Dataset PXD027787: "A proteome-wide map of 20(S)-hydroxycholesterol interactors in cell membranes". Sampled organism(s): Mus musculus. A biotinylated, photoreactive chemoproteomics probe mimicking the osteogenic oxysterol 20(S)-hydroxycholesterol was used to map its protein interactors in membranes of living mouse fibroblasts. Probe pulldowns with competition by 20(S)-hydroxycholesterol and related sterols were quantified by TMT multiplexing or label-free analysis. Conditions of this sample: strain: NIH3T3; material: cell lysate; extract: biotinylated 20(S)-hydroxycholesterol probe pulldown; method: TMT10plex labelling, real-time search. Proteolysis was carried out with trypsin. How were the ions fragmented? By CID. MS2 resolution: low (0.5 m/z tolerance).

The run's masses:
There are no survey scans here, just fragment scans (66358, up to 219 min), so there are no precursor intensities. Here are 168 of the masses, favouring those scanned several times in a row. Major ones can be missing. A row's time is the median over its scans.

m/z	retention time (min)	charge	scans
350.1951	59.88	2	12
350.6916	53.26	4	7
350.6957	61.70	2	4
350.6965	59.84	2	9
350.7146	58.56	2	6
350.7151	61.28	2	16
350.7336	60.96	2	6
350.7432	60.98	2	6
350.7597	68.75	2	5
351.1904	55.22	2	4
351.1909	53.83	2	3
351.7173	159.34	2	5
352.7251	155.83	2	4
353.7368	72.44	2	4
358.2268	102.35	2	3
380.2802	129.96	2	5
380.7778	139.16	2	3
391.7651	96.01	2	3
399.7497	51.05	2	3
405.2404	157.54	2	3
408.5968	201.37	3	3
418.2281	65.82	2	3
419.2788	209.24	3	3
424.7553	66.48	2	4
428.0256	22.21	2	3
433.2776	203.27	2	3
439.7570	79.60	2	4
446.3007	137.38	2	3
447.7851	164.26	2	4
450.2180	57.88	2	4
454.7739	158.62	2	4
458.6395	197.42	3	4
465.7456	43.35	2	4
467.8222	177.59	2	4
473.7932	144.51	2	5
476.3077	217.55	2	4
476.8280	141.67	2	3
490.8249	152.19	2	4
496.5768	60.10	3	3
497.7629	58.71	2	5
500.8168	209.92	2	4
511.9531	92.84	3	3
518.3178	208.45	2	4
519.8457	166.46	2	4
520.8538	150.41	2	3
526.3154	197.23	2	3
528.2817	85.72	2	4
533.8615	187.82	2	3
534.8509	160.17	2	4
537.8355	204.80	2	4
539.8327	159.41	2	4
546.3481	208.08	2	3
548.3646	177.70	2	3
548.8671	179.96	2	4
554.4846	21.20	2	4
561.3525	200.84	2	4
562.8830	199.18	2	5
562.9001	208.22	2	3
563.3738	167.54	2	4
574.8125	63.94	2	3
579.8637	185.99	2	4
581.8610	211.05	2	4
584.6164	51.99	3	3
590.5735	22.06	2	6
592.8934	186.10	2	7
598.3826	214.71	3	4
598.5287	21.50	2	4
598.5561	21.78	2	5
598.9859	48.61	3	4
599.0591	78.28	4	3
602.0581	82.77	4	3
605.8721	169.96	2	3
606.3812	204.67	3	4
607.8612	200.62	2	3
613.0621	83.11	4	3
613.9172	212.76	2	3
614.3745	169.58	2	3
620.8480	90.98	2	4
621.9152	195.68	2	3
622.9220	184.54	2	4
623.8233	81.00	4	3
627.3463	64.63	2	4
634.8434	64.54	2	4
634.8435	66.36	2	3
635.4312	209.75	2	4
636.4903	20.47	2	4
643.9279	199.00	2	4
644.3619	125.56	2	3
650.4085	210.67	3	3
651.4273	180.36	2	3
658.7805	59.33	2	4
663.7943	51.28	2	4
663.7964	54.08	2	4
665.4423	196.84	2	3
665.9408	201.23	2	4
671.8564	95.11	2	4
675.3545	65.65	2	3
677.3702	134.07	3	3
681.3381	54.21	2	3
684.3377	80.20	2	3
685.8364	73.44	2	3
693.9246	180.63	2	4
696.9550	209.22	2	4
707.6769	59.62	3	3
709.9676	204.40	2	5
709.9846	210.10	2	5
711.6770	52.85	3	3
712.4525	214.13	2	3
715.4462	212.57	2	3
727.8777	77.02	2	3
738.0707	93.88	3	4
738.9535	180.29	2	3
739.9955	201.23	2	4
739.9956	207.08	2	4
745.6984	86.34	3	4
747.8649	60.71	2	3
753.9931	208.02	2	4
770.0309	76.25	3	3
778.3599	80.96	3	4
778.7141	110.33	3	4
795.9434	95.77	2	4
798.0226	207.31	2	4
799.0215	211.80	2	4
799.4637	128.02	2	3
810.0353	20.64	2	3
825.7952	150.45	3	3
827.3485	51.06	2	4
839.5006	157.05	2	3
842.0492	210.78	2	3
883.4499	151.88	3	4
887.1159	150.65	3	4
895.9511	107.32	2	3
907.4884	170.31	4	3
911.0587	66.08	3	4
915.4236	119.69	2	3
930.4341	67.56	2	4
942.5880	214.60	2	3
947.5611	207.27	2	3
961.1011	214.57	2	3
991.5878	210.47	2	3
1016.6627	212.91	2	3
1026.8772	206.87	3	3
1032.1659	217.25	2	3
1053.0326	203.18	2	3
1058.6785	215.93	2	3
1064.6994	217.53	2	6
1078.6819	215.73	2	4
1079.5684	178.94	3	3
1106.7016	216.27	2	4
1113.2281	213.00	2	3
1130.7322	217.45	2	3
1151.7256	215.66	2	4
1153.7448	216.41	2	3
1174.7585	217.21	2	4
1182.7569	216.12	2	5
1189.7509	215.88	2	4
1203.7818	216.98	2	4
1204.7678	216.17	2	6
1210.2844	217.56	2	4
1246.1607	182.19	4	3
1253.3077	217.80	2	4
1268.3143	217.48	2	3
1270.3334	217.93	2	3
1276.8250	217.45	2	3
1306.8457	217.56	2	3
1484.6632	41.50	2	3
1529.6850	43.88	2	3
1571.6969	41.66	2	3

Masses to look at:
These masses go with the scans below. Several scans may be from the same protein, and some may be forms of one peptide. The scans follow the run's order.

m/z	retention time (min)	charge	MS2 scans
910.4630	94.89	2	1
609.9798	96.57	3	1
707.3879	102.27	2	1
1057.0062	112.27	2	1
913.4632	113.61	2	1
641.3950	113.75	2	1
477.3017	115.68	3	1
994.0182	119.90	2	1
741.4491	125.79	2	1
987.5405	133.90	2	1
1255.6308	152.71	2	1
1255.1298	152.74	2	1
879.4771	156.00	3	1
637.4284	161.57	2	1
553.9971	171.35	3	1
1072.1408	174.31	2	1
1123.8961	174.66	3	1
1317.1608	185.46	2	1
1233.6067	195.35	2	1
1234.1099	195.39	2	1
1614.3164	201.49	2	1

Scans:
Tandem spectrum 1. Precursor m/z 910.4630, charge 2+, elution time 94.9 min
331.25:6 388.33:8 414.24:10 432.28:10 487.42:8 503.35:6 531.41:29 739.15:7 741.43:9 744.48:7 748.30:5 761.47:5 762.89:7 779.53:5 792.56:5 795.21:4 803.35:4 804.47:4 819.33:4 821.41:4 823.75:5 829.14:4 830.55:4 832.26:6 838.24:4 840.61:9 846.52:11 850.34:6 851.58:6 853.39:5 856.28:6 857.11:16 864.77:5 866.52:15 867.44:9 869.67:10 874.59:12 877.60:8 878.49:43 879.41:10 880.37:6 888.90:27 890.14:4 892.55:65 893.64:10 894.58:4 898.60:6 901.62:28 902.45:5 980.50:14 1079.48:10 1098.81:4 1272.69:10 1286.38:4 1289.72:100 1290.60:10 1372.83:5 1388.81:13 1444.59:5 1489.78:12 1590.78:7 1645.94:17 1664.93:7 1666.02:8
Match: (tmt)-TTVPLVNSGC(cam)NGTDR - 0.99
Peak annotations:
1289.72,y12
531.41,b3
901.62,parent-H2O 2+
1645.94,b14
866.52,y8
980.50,y9
1388.81,y13
1489.78,y14
1272.69,y12-NH3
1079.48,y10
432.28,b2
414.24,b2-H2O
1290.60,y12 isotope
840.61,b6
741.43,b5
867.44,y8 isotope
503.35,a3
331.25,b1
1372.83,b11
779.53,y7
761.47,y7-H2O
1098.81,b9

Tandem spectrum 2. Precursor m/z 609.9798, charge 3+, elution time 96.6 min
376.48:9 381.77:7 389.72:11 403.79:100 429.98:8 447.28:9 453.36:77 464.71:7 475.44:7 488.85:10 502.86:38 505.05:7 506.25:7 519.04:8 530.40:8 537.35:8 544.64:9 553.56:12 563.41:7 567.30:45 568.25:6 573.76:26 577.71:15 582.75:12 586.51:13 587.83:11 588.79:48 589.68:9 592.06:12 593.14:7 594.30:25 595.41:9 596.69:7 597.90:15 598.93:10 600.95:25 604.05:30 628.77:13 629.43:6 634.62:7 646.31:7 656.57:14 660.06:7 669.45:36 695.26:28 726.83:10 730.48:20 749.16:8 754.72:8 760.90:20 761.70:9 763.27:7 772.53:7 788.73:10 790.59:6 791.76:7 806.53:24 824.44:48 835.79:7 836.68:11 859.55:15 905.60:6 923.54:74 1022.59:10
Match: (tmt)-IYYHVVETGSM(ox)GAR - 0.99
Peak annotations:
403.79,b4 2+
453.36,b5 2+
923.54,y9
824.44,y8
567.30,b7 2+
502.86,b6 2+
669.45,b3
604.05,parent-H2O 3+
695.26,y7
594.30,y6
806.53,b4
1022.59,y10
595.41,y6 isotope
537.35,y5
506.25,b2
905.60,b5

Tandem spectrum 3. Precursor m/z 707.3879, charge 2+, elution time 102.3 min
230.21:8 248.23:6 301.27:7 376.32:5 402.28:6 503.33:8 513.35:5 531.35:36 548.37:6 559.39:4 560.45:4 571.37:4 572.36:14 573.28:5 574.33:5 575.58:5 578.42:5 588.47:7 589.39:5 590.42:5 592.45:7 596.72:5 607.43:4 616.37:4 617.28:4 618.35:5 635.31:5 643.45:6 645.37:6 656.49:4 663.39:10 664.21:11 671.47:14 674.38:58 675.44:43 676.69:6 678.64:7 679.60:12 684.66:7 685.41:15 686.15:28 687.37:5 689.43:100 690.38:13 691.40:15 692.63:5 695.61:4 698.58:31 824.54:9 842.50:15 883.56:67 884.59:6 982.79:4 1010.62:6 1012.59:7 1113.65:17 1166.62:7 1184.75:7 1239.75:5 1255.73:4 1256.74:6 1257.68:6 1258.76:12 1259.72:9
Match: (tmt)-ATEPPVWTGAR - 0.99
Peak annotations:
689.43,y6
883.56,y8
531.35,b3
698.58,parent-H2O 2+
1113.65,y10
572.36,y5-H2O
671.47,y6-H2O
690.38,y6 isotope
824.54,b6
503.33,a3
301.27,b1
1012.59,y9
884.59,y8 isotope
1010.62,b7
402.28,b2
1239.75,b10
513.35,b3-H2O

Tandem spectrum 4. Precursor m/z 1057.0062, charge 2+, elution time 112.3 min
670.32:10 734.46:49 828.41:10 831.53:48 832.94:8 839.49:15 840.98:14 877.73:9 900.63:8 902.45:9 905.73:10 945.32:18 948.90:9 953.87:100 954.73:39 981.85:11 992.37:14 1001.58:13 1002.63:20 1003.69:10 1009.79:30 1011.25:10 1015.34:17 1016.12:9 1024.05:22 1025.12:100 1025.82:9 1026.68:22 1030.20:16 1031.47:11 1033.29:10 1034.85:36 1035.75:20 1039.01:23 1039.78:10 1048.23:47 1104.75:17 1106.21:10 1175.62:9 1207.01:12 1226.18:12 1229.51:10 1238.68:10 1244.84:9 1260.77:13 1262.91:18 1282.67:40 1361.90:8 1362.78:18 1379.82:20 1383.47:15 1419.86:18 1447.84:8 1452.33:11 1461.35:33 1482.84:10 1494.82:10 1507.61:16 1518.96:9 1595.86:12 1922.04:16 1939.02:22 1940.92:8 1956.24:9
Match: (tmt)-QC(cam)TDQFGTDTVLVEDR - 0.99
Peak annotations:
734.46,b4
831.53,y7
1048.23,parent-H2O 2+
1282.67,b9
1939.02,b15
1379.82,y12
1362.78,y12-NH3
1104.75,y10
1922.04,b15-NH3
1595.86,y14 or b12
1494.82,y13
1482.84,b11

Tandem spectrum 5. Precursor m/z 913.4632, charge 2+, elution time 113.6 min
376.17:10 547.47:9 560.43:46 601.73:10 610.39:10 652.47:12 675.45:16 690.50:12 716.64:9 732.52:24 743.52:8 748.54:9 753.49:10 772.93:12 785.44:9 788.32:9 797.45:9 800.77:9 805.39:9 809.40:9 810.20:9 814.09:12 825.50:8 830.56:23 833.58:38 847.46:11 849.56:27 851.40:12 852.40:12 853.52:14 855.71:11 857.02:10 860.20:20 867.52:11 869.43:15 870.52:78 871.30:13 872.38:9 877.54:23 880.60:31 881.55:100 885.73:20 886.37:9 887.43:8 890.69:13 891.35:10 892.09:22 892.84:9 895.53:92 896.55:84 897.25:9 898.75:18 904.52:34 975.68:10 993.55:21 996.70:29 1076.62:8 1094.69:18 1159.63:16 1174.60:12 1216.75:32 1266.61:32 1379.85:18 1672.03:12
Match: VLYAYGYYTGDPSK(tmt) - 0.99
Peak annotations:
560.43,y3
833.58,y6
904.52,parent-H2O 2+
1216.75,y9
1266.61,b11
996.70,y7
732.52,y5
830.56,b7
993.55,b8
1094.69,b9
1379.85,y10
675.45,y4
1159.63,y8
690.50,y10 2+
610.39,b5
1076.62,b9-H2O

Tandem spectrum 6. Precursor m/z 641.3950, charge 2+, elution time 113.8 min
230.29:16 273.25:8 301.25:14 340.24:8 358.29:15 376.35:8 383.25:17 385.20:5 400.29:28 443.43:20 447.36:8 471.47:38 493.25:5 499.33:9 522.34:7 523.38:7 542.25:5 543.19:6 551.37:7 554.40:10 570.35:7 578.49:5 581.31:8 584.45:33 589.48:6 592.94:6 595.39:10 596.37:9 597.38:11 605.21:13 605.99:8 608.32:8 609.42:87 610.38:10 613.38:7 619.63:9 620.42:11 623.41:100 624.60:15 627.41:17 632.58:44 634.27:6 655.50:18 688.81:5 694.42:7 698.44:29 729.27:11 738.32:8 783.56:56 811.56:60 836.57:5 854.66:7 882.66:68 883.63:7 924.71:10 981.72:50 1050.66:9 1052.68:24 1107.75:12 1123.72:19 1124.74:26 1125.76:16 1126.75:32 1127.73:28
Match: (tmt)-LQLQAVGPAR - 0.95
Peak annotations:
882.66,b6
811.56,y8
783.56,b5
632.58,parent-H2O 2+
471.47,b2
584.45,b3
698.44,y7
400.29,y4
443.43,a2
383.25,y4-NH3
1107.75,b9
499.33,y5
570.35,y6
694.42,b4-H2O
854.66,a6
883.63,b6 isotope

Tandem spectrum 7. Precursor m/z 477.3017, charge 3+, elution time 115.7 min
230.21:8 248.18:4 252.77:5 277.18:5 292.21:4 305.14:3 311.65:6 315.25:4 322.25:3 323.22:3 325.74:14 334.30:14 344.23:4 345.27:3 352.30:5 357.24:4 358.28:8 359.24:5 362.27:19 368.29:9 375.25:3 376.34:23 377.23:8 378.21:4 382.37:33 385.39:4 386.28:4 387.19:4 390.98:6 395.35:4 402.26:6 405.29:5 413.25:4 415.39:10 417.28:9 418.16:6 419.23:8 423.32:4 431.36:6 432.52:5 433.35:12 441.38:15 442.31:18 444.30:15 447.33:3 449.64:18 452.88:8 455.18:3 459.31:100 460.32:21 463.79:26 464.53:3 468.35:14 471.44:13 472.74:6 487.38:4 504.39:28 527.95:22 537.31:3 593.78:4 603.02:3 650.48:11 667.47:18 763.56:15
Match: (tmt)-HLGLLYQK(tmt) - 0.98
Peak annotations:
382.37,b5 2+
504.39,y2
463.79,b6 2+
376.34,y1
527.95,b7 2+
667.47,y3
763.56,b5
334.30,y3 2+
325.74,b4 2+
471.44,parent-H2O 3+
650.48,b4
358.28,y1-H2O
377.23,y1 isotope
487.38,y2-NH3
537.31,b3
447.33,y5 2+

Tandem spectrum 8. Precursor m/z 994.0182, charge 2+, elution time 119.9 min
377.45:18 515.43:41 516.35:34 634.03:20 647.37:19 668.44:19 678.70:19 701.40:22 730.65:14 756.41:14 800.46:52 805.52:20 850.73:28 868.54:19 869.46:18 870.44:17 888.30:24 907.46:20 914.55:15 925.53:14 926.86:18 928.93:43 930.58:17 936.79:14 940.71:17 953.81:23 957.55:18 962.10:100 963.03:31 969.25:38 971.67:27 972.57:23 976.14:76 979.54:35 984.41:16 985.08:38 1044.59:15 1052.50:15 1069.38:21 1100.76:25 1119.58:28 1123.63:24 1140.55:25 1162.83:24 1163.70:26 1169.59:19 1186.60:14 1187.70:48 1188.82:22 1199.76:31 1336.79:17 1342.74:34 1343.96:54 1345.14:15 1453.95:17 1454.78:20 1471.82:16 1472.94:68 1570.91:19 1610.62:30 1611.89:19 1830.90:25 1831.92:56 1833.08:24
Match: (tmt)-GLDEGVSC(cam)ASLYEK(tmt) with an M+1 precursor - 0.99
Peak annotations:
800.46,b6
1187.70,b10-H2O
515.43,b3
1342.74,y10
1610.62,b13
850.73,y13 2+
701.40,b5
1188.82,b10-H2O isotope
1454.78,y11-NH3
668.44,y3
1169.59,y8-NH3
868.54,y5
984.41,parent-H2O 2+
1471.82,y11
1186.60,y8

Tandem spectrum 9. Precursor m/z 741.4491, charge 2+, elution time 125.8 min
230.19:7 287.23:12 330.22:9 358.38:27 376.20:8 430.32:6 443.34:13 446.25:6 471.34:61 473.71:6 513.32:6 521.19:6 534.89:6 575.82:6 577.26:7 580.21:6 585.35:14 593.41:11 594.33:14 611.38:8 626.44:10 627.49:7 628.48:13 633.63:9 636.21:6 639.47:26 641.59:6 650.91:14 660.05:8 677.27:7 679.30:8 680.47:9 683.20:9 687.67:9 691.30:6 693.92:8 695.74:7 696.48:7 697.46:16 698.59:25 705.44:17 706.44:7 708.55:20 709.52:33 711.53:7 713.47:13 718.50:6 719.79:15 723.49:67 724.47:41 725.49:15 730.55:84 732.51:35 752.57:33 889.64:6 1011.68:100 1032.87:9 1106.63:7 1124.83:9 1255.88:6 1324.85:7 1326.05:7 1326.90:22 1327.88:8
Match: (tmt)-GAIPALPPC(cam)K(tmt) - 0.99
Peak annotations:
1011.68,y7
730.55,y4
471.34,b3
732.51,parent-H2O 2+
752.57,b6
358.38,b2 or y1-H2O
639.47,b5
713.47,y4-NH3
443.34,a3
287.23,b1
1124.83,y8
330.22,a2
633.63,y3
376.20,y1
1106.63,b9

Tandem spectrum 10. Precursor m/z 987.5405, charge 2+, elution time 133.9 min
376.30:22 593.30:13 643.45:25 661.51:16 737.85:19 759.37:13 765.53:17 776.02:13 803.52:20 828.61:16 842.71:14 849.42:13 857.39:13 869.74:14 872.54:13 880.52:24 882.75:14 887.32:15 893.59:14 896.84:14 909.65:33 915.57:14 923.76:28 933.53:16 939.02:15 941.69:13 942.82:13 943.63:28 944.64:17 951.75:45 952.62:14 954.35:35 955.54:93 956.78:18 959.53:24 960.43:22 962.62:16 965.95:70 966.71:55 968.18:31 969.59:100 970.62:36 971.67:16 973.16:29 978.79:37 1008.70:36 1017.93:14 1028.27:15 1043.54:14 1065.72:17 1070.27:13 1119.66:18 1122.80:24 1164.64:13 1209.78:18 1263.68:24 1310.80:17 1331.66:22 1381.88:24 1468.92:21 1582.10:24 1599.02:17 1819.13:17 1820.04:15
Match: (tmt)-YLSATSGVYC(cam)GPLK(tmt) - 0.99
Peak annotations:
966.71,y6
978.79,parent-H2O 2+
1008.70,b8
909.65,b7
643.45,y4
1381.88,y11
1122.80,y8
1582.10,y13
1331.66,b10
376.30,y1
1468.92,y12
803.52,y5
1209.78,y9
1065.72,y7
1599.02,b13
1310.80,y10
765.53,b5

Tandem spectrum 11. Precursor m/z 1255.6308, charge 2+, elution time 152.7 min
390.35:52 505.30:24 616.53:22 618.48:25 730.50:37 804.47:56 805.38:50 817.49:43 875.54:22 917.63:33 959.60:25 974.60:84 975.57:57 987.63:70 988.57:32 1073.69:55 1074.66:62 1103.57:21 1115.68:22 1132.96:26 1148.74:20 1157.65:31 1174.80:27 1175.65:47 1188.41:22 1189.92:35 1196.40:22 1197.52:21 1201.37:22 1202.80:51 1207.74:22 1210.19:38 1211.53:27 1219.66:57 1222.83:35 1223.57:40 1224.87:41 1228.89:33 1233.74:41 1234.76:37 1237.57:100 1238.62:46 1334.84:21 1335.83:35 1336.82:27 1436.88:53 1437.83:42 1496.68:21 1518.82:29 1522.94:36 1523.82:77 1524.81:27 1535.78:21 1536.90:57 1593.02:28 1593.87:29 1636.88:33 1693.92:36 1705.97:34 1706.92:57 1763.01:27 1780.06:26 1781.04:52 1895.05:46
Match: (tmt)-VASENSGLSTC(cam)TVGLWIDAGSR with an M+1 precursor - 0.99
Peak annotations:
974.60,y9
987.63,b8
1074.66,b9
975.57,y9 isotope
804.47,y7
1073.69,y10
1436.88,b12
390.35,y4
1175.65,b10
817.49,b6
1437.83,b12 isotope
730.50,b5
1522.94,y14
1335.83,b11
1705.97,b15
917.63,y8
988.57,b8 isotope
1157.65,b10-H2O
1518.82,b13-NH3
1593.87,b14 isotope
1593.02,b14
1336.82,b11 isotope
1174.80,y11
1763.01,y17-NH3
1780.06,y17
959.60,a8
618.48,y6
505.30,y5
616.53,b4
1334.84,y12
1535.78,b13

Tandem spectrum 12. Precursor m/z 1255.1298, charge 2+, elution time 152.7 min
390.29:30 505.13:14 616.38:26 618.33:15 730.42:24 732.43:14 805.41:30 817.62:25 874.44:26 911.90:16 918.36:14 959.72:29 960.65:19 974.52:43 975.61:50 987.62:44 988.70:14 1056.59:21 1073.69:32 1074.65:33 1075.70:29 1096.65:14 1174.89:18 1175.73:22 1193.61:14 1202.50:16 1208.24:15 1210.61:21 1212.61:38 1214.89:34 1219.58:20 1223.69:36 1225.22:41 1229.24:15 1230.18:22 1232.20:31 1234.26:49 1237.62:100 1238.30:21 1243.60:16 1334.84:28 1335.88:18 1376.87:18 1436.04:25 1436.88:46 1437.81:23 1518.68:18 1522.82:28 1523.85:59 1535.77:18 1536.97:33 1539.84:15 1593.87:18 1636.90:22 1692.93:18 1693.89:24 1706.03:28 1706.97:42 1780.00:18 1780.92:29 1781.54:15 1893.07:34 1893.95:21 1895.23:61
Match: (tmt)-VASENSGLSTC(cam)TVGLWIDAGSR - 0.99
Peak annotations:
1436.88,b12
987.62,b8
974.52,y9
1074.65,b9
1073.69,y10
390.29,y4
1706.03,b15
1522.82,y14
1334.84,y12
616.38,b4
874.44,b7
817.62,b6
730.42,b5
1437.81,b12 isotope
1175.73,b10
1056.59,b9-H2O or y10-NH3
1893.95,y18
1535.77,b13
1780.00,y17
1692.93,y16
1335.88,y12 isotope
618.33,y6
988.70,b8 isotope

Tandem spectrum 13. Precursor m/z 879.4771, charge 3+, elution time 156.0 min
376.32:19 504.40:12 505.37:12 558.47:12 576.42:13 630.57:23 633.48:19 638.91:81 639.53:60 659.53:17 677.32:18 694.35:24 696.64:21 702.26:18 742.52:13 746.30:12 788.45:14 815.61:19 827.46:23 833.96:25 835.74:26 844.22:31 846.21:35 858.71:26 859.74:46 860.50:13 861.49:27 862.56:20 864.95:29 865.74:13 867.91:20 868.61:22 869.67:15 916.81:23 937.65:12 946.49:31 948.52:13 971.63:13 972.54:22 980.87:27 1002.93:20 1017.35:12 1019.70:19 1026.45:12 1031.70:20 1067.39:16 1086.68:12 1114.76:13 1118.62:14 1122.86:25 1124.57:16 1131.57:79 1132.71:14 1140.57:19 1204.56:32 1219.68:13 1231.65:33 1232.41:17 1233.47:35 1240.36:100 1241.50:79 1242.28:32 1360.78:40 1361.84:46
Match: (tmt)-C(cam)NEIISWLDK(tmt)NQTAEK(tmt) - 0.90
Peak annotations:
638.91,y7 2+
1131.57,b15 2+
859.74,b10 2+
1360.78,b9
846.21,y10 2+
946.49,b6 or y12 2+
980.87,b12 2+
916.81,b11 2+
696.64,y8 2+
1002.93,y13 2+
633.48,b3
376.32,y1
677.32,y4
659.53,y4-H2O
1067.39,y14 2+
1124.57,y15 2+
788.45,y5-NH3
971.63,b12-H2O 2+
576.42,y3
505.37,y2
504.40,b2
746.30,b4

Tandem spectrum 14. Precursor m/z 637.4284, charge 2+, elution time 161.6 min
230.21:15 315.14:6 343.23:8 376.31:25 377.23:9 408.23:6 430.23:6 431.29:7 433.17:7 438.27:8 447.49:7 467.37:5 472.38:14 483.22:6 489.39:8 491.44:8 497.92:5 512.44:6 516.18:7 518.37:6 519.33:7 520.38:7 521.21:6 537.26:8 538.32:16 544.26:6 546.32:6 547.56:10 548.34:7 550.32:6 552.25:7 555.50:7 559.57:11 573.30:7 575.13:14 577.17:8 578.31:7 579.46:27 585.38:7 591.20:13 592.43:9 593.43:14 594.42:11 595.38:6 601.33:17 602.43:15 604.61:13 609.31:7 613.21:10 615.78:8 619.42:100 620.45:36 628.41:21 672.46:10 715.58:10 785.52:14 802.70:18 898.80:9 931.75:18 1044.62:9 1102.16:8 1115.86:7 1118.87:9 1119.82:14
Match: (tmt)-LESLILK(tmt) - 0.99
Peak annotations:
376.31,y1
628.41,parent-H2O 2+
931.75,y6
802.70,y5
785.52,b5
472.38,b2
559.57,b3
715.58,y4
672.46,b4
898.80,b6
377.23,y1 isotope
343.23,b1
489.39,y2
585.38,y3-NH3

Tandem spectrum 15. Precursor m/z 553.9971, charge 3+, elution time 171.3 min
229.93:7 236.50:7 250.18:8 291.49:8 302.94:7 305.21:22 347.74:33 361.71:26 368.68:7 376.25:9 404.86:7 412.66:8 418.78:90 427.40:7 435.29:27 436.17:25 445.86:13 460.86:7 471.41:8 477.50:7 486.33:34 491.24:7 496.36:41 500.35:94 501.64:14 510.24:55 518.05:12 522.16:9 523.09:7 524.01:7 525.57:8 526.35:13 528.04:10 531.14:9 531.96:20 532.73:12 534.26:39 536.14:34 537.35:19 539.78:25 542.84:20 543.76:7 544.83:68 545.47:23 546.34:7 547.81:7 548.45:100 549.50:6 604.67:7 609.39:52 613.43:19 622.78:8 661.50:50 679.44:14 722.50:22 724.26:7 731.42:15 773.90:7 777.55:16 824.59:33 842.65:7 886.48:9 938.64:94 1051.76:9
Match: (tmt)-EHLINYIIFLR - 0.99
Peak annotations:
548.45,y4
500.35,b6 2+
938.64,y7
418.78,b5 2+
609.39,b3
661.50,y5
496.36,b2
824.59,y6
435.29,y3
361.71,b4 2+
305.21,b3 2+
722.50,b4
613.43,b8 2+
526.35,y8 2+
1051.76,y8
460.86,y7-H2O 2+
549.50,y4 isotope

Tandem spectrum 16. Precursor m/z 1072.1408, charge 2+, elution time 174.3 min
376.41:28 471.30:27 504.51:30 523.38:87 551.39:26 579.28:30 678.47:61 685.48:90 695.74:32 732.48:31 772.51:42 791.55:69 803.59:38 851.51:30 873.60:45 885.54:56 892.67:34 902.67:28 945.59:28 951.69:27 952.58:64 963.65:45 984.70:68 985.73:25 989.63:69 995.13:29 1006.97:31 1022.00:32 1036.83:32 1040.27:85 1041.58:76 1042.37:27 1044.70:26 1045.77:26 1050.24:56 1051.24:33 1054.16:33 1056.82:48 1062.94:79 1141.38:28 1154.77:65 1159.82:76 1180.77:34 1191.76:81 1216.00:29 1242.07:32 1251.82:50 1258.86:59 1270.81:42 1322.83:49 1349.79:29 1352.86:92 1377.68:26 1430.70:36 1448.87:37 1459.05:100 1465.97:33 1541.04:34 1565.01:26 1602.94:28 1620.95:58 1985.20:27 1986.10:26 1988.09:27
Match: (tmt)-LQVDSLVGLSVAEVQK(tmt) - 0.99
Peak annotations:
1459.05,y12
685.48,b4
1062.94,parent-H2O 2+
1041.58,b8
1159.82,y9
989.63,y7
984.70,b7
1154.77,b9
1258.86,y10
885.54,b6
1322.83,b11-H2O
772.51,b5
803.59,y5
1541.04,b13
732.48,y4
504.51,y2
902.67,y6
376.41,y1
471.30,b2
985.73,b7 isotope

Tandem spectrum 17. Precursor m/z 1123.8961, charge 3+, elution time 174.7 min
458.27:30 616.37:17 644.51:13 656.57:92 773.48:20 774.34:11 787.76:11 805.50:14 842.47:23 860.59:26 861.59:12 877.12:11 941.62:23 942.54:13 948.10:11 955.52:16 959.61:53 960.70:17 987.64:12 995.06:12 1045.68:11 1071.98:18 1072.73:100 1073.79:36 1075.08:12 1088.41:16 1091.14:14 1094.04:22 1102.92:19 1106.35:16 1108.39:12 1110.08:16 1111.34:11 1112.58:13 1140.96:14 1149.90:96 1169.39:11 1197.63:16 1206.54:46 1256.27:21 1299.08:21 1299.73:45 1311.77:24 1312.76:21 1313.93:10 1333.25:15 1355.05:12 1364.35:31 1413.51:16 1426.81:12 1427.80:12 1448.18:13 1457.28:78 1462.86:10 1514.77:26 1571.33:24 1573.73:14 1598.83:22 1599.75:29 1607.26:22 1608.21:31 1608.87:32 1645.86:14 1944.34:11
Match: (tmt)-LDSVESVLPYEYTAFDFC(cam)QASEGK(tmt)R - 0.99
Peak annotations:
1072.73,b8
1149.90,y17 2+
656.57,y9 2+
959.61,b7
1206.54,y18 2+
1073.79,b8 isotope
458.27,b2
860.59,b6
1311.77,y9
941.62,b7-H2O
842.47,b6-H2O
1299.08,y20 2+
1312.76,y9 isotope
773.48,b5
960.70,b7 isotope
1413.51,y22 2+
1573.73,y11
805.50,y5
644.51,b4
942.54,b7-H2O isotope
861.59,b6 isotope
1427.80,y10 isotope
987.64,y7-NH3
1426.81,y10
774.34,b5 isotope
787.76,y11 2+

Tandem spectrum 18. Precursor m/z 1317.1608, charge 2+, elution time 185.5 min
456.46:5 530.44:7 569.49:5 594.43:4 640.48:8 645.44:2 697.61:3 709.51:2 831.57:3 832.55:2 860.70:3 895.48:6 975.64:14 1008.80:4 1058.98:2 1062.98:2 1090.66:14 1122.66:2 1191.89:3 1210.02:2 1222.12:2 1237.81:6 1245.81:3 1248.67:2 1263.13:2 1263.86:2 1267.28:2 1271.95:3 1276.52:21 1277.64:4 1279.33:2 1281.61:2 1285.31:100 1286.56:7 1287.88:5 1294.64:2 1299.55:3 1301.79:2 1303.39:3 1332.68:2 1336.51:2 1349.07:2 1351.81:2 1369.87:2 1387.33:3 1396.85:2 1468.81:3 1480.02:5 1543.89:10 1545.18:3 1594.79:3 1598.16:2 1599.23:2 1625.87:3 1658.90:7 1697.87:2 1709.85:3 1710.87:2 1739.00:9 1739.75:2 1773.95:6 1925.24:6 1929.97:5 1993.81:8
Match: (tmt)-LLLAGYDDFNC(cam)NIWDAM(ox)K(tmt) - 0.99
Peak annotations:
1090.66,b8
975.64,b7
1543.89,y10
1739.00,b13
640.48,b4
1658.90,y11
1237.81,b9
1773.95,y12
895.48,y5
456.46,b2
569.49,b3
594.43,y3
860.70,b6
1625.87,b12
697.61,b5
1396.85,y9
1351.81,b10
1122.66,y7
709.51,y4

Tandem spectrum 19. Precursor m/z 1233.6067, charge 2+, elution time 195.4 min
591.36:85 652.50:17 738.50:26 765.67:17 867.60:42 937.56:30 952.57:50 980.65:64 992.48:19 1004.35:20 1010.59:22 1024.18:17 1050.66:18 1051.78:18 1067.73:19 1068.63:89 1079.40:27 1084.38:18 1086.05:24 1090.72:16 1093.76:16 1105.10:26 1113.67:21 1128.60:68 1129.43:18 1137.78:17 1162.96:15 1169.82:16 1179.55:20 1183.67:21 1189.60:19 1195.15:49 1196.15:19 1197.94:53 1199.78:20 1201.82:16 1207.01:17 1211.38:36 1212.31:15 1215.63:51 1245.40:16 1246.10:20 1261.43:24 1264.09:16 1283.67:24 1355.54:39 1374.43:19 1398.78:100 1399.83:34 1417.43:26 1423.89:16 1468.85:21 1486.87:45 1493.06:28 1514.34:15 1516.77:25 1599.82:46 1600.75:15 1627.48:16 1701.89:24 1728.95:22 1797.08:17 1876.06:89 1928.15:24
Match: (tmt)-VFDFELSSEDMATLLSYNR - 0.99
Peak annotations:
1398.78,b10
1876.06,y16
1068.63,y9
591.36,b3
980.65,b6
1599.82,y14
1486.87,y13
867.60,b5
937.56,y8
738.50,b4
1701.89,b13
1928.15,b15
1283.67,b9
1728.95,y15
1183.67,y10
1067.73,b7
1050.66,y9-H2O or b7-NH3
652.50,y5
765.67,y6

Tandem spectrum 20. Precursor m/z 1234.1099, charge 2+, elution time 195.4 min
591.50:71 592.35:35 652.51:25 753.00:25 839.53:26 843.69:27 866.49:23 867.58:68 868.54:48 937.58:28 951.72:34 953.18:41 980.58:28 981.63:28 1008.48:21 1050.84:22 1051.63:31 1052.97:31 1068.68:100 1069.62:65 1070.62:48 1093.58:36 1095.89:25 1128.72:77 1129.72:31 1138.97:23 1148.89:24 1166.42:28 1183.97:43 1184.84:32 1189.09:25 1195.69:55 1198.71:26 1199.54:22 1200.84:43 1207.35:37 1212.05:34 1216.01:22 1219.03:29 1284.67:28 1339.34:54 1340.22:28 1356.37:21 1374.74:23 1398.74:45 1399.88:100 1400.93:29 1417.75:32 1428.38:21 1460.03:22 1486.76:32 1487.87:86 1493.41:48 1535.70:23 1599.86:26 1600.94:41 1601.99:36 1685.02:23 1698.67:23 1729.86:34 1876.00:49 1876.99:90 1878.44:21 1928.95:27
Match: (tmt)-VFDFELSSEDMATLLSYNR with an M+1 precursor - 0.99
Peak annotations:
1068.68,y9
1399.88,y12
591.50,b3
867.58,b5
1069.62,y9 isotope
1876.00,y16
868.54,b5 isotope
1398.74,b10
1600.94,b12
1601.99,b12 isotope
592.35,b3 isotope
1486.76,y13
1400.93,y12 isotope
980.58,b6
937.58,y8
839.53,a5
1599.86,y14
652.51,y5
866.49,y7

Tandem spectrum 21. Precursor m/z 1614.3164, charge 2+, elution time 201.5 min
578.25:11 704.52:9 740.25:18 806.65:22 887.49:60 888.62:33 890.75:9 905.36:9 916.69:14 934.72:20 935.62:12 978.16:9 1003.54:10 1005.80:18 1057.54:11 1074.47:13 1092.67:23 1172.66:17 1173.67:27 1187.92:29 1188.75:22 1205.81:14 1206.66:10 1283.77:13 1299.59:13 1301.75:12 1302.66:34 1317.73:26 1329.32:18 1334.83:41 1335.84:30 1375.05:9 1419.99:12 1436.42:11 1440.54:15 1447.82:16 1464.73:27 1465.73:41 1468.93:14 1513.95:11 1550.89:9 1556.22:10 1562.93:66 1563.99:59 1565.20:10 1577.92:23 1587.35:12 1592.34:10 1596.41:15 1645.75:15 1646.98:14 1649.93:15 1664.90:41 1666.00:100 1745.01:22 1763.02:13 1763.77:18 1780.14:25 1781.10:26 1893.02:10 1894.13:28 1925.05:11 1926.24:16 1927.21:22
Match: (tmt)-TLSSSTQASIEIDSLYEGIDFYTSITR with an M+1 precursor - 0.99
Peak annotations:
1562.93,b13
887.49,y7
1563.99,b13 isotope
1664.90,y14
1334.83,b11
888.62,y7 isotope
1335.84,b11 isotope
1187.92,b10-H2O
1464.73,y12
1781.10,y15 isotope
1317.73,b11-NH3
1780.14,y15
1092.67,b9
1577.92,y13
1927.21,b16 isotope
806.65,b6
1745.01,b15-H2O
934.72,b7
1005.80,b8
1172.66,y10
1926.24,b16
1447.82,b12
1649.93,b14
1205.81,b10
916.69,b7-H2O
1283.77,y11-H2O
1763.02,b15
1301.75,y11
1419.99,a12
935.62,b7 isotope
1206.66,b10 isotope
1893.02,y16
890.75,y15 2+

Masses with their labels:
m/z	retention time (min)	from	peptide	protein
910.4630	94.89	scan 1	(tmt)-TTVPLVNSGC(cam)NGTDR	Fastkd5
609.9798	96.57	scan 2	(tmt)-IYYHVVETGSM(ox)GAR	Tm9sf2
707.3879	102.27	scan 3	(tmt)-ATEPPVWTGAR	Pgam5
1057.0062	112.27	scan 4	(tmt)-QC(cam)TDQFGTDTVLVEDR	Fam20b
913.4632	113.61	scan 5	VLYAYGYYTGDPSK(tmt)	Mgst3
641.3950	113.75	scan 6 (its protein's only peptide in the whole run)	(tmt)-LQLQAVGPAR	Slc25a29 (rests on one peptide)
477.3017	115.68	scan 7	(tmt)-HLGLLYQK(tmt)	Msln
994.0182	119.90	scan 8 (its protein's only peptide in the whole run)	(tmt)-GLDEGVSC(cam)ASLYEK(tmt) with an M+1 precursor	Atp13a3 (rests on one peptide)
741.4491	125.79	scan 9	(tmt)-GAIPALPPC(cam)K(tmt)	Pmpcb
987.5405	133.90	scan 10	(tmt)-YLSATSGVYC(cam)GPLK(tmt)	Supv3l1
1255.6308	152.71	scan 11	(tmt)-VASENSGLSTC(cam)TVGLWIDAGSR with an M+1 precursor	Pmpcb
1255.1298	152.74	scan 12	(tmt)-VASENSGLSTC(cam)TVGLWIDAGSR	Pmpcb
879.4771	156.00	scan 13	(tmt)-C(cam)NEIISWLDK(tmt)NQTAEK(tmt)	Hspa8
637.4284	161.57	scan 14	(tmt)-LESLILK(tmt)	Fastkd5
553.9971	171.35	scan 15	(tmt)-EHLINYIIFLR	Tmem41b
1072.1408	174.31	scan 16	(tmt)-LQVDSLVGLSVAEVQK(tmt)	Msln
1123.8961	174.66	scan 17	(tmt)-LDSVESVLPYEYTAFDFC(cam)QASEGK(tmt)R	Tm9sf2
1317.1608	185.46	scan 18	(tmt)-LLLAGYDDFNC(cam)NIWDAM(ox)K(tmt)	Gnb2
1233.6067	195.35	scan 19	(tmt)-VFDFELSSEDMATLLSYNR	a variant or close relative of Akr1b1
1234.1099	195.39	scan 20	(tmt)-VFDFELSSEDMATLLSYNR with an M+1 precursor	a variant or close relative of Akr1b1
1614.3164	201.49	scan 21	(tmt)-TLSSSTQASIEIDSLYEGIDFYTSITR with an M+1 precursor	Hspa8

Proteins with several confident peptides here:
- Scans 1 and 14: 2 peptides of FAST kinase domain-containing protein 5, mitochondrial (Fastkd5, Q7TMV3). These scans cover residues 301-307 and 660-674 of its 762 residues.
- Scans 2 and 17: 2 peptides of Transmembrane 9 superfamily member 2 (Tm9sf2, P58021). These scans cover residues 66-90 and 215-228 of its 662 residues.
- Scans 7 and 16: 2 peptides of Mesothelin (Msln, Q61468). These scans cover residues 474-481 and 528-543 of its 625 residues.
- Scans 9, 11 and 12: 2 peptides of Mitochondrial-processing peptidase subunit beta (Pmpcb, Q9CXT8). These scans cover residues 69-90 and 269-278 of its 489 residues.
- Scans 13 and 21: 2 peptides of Heat shock cognate 71 kDa protein (Hspa8, P63017). These scans cover residues 273-299 and 574-589 of its 646 residues.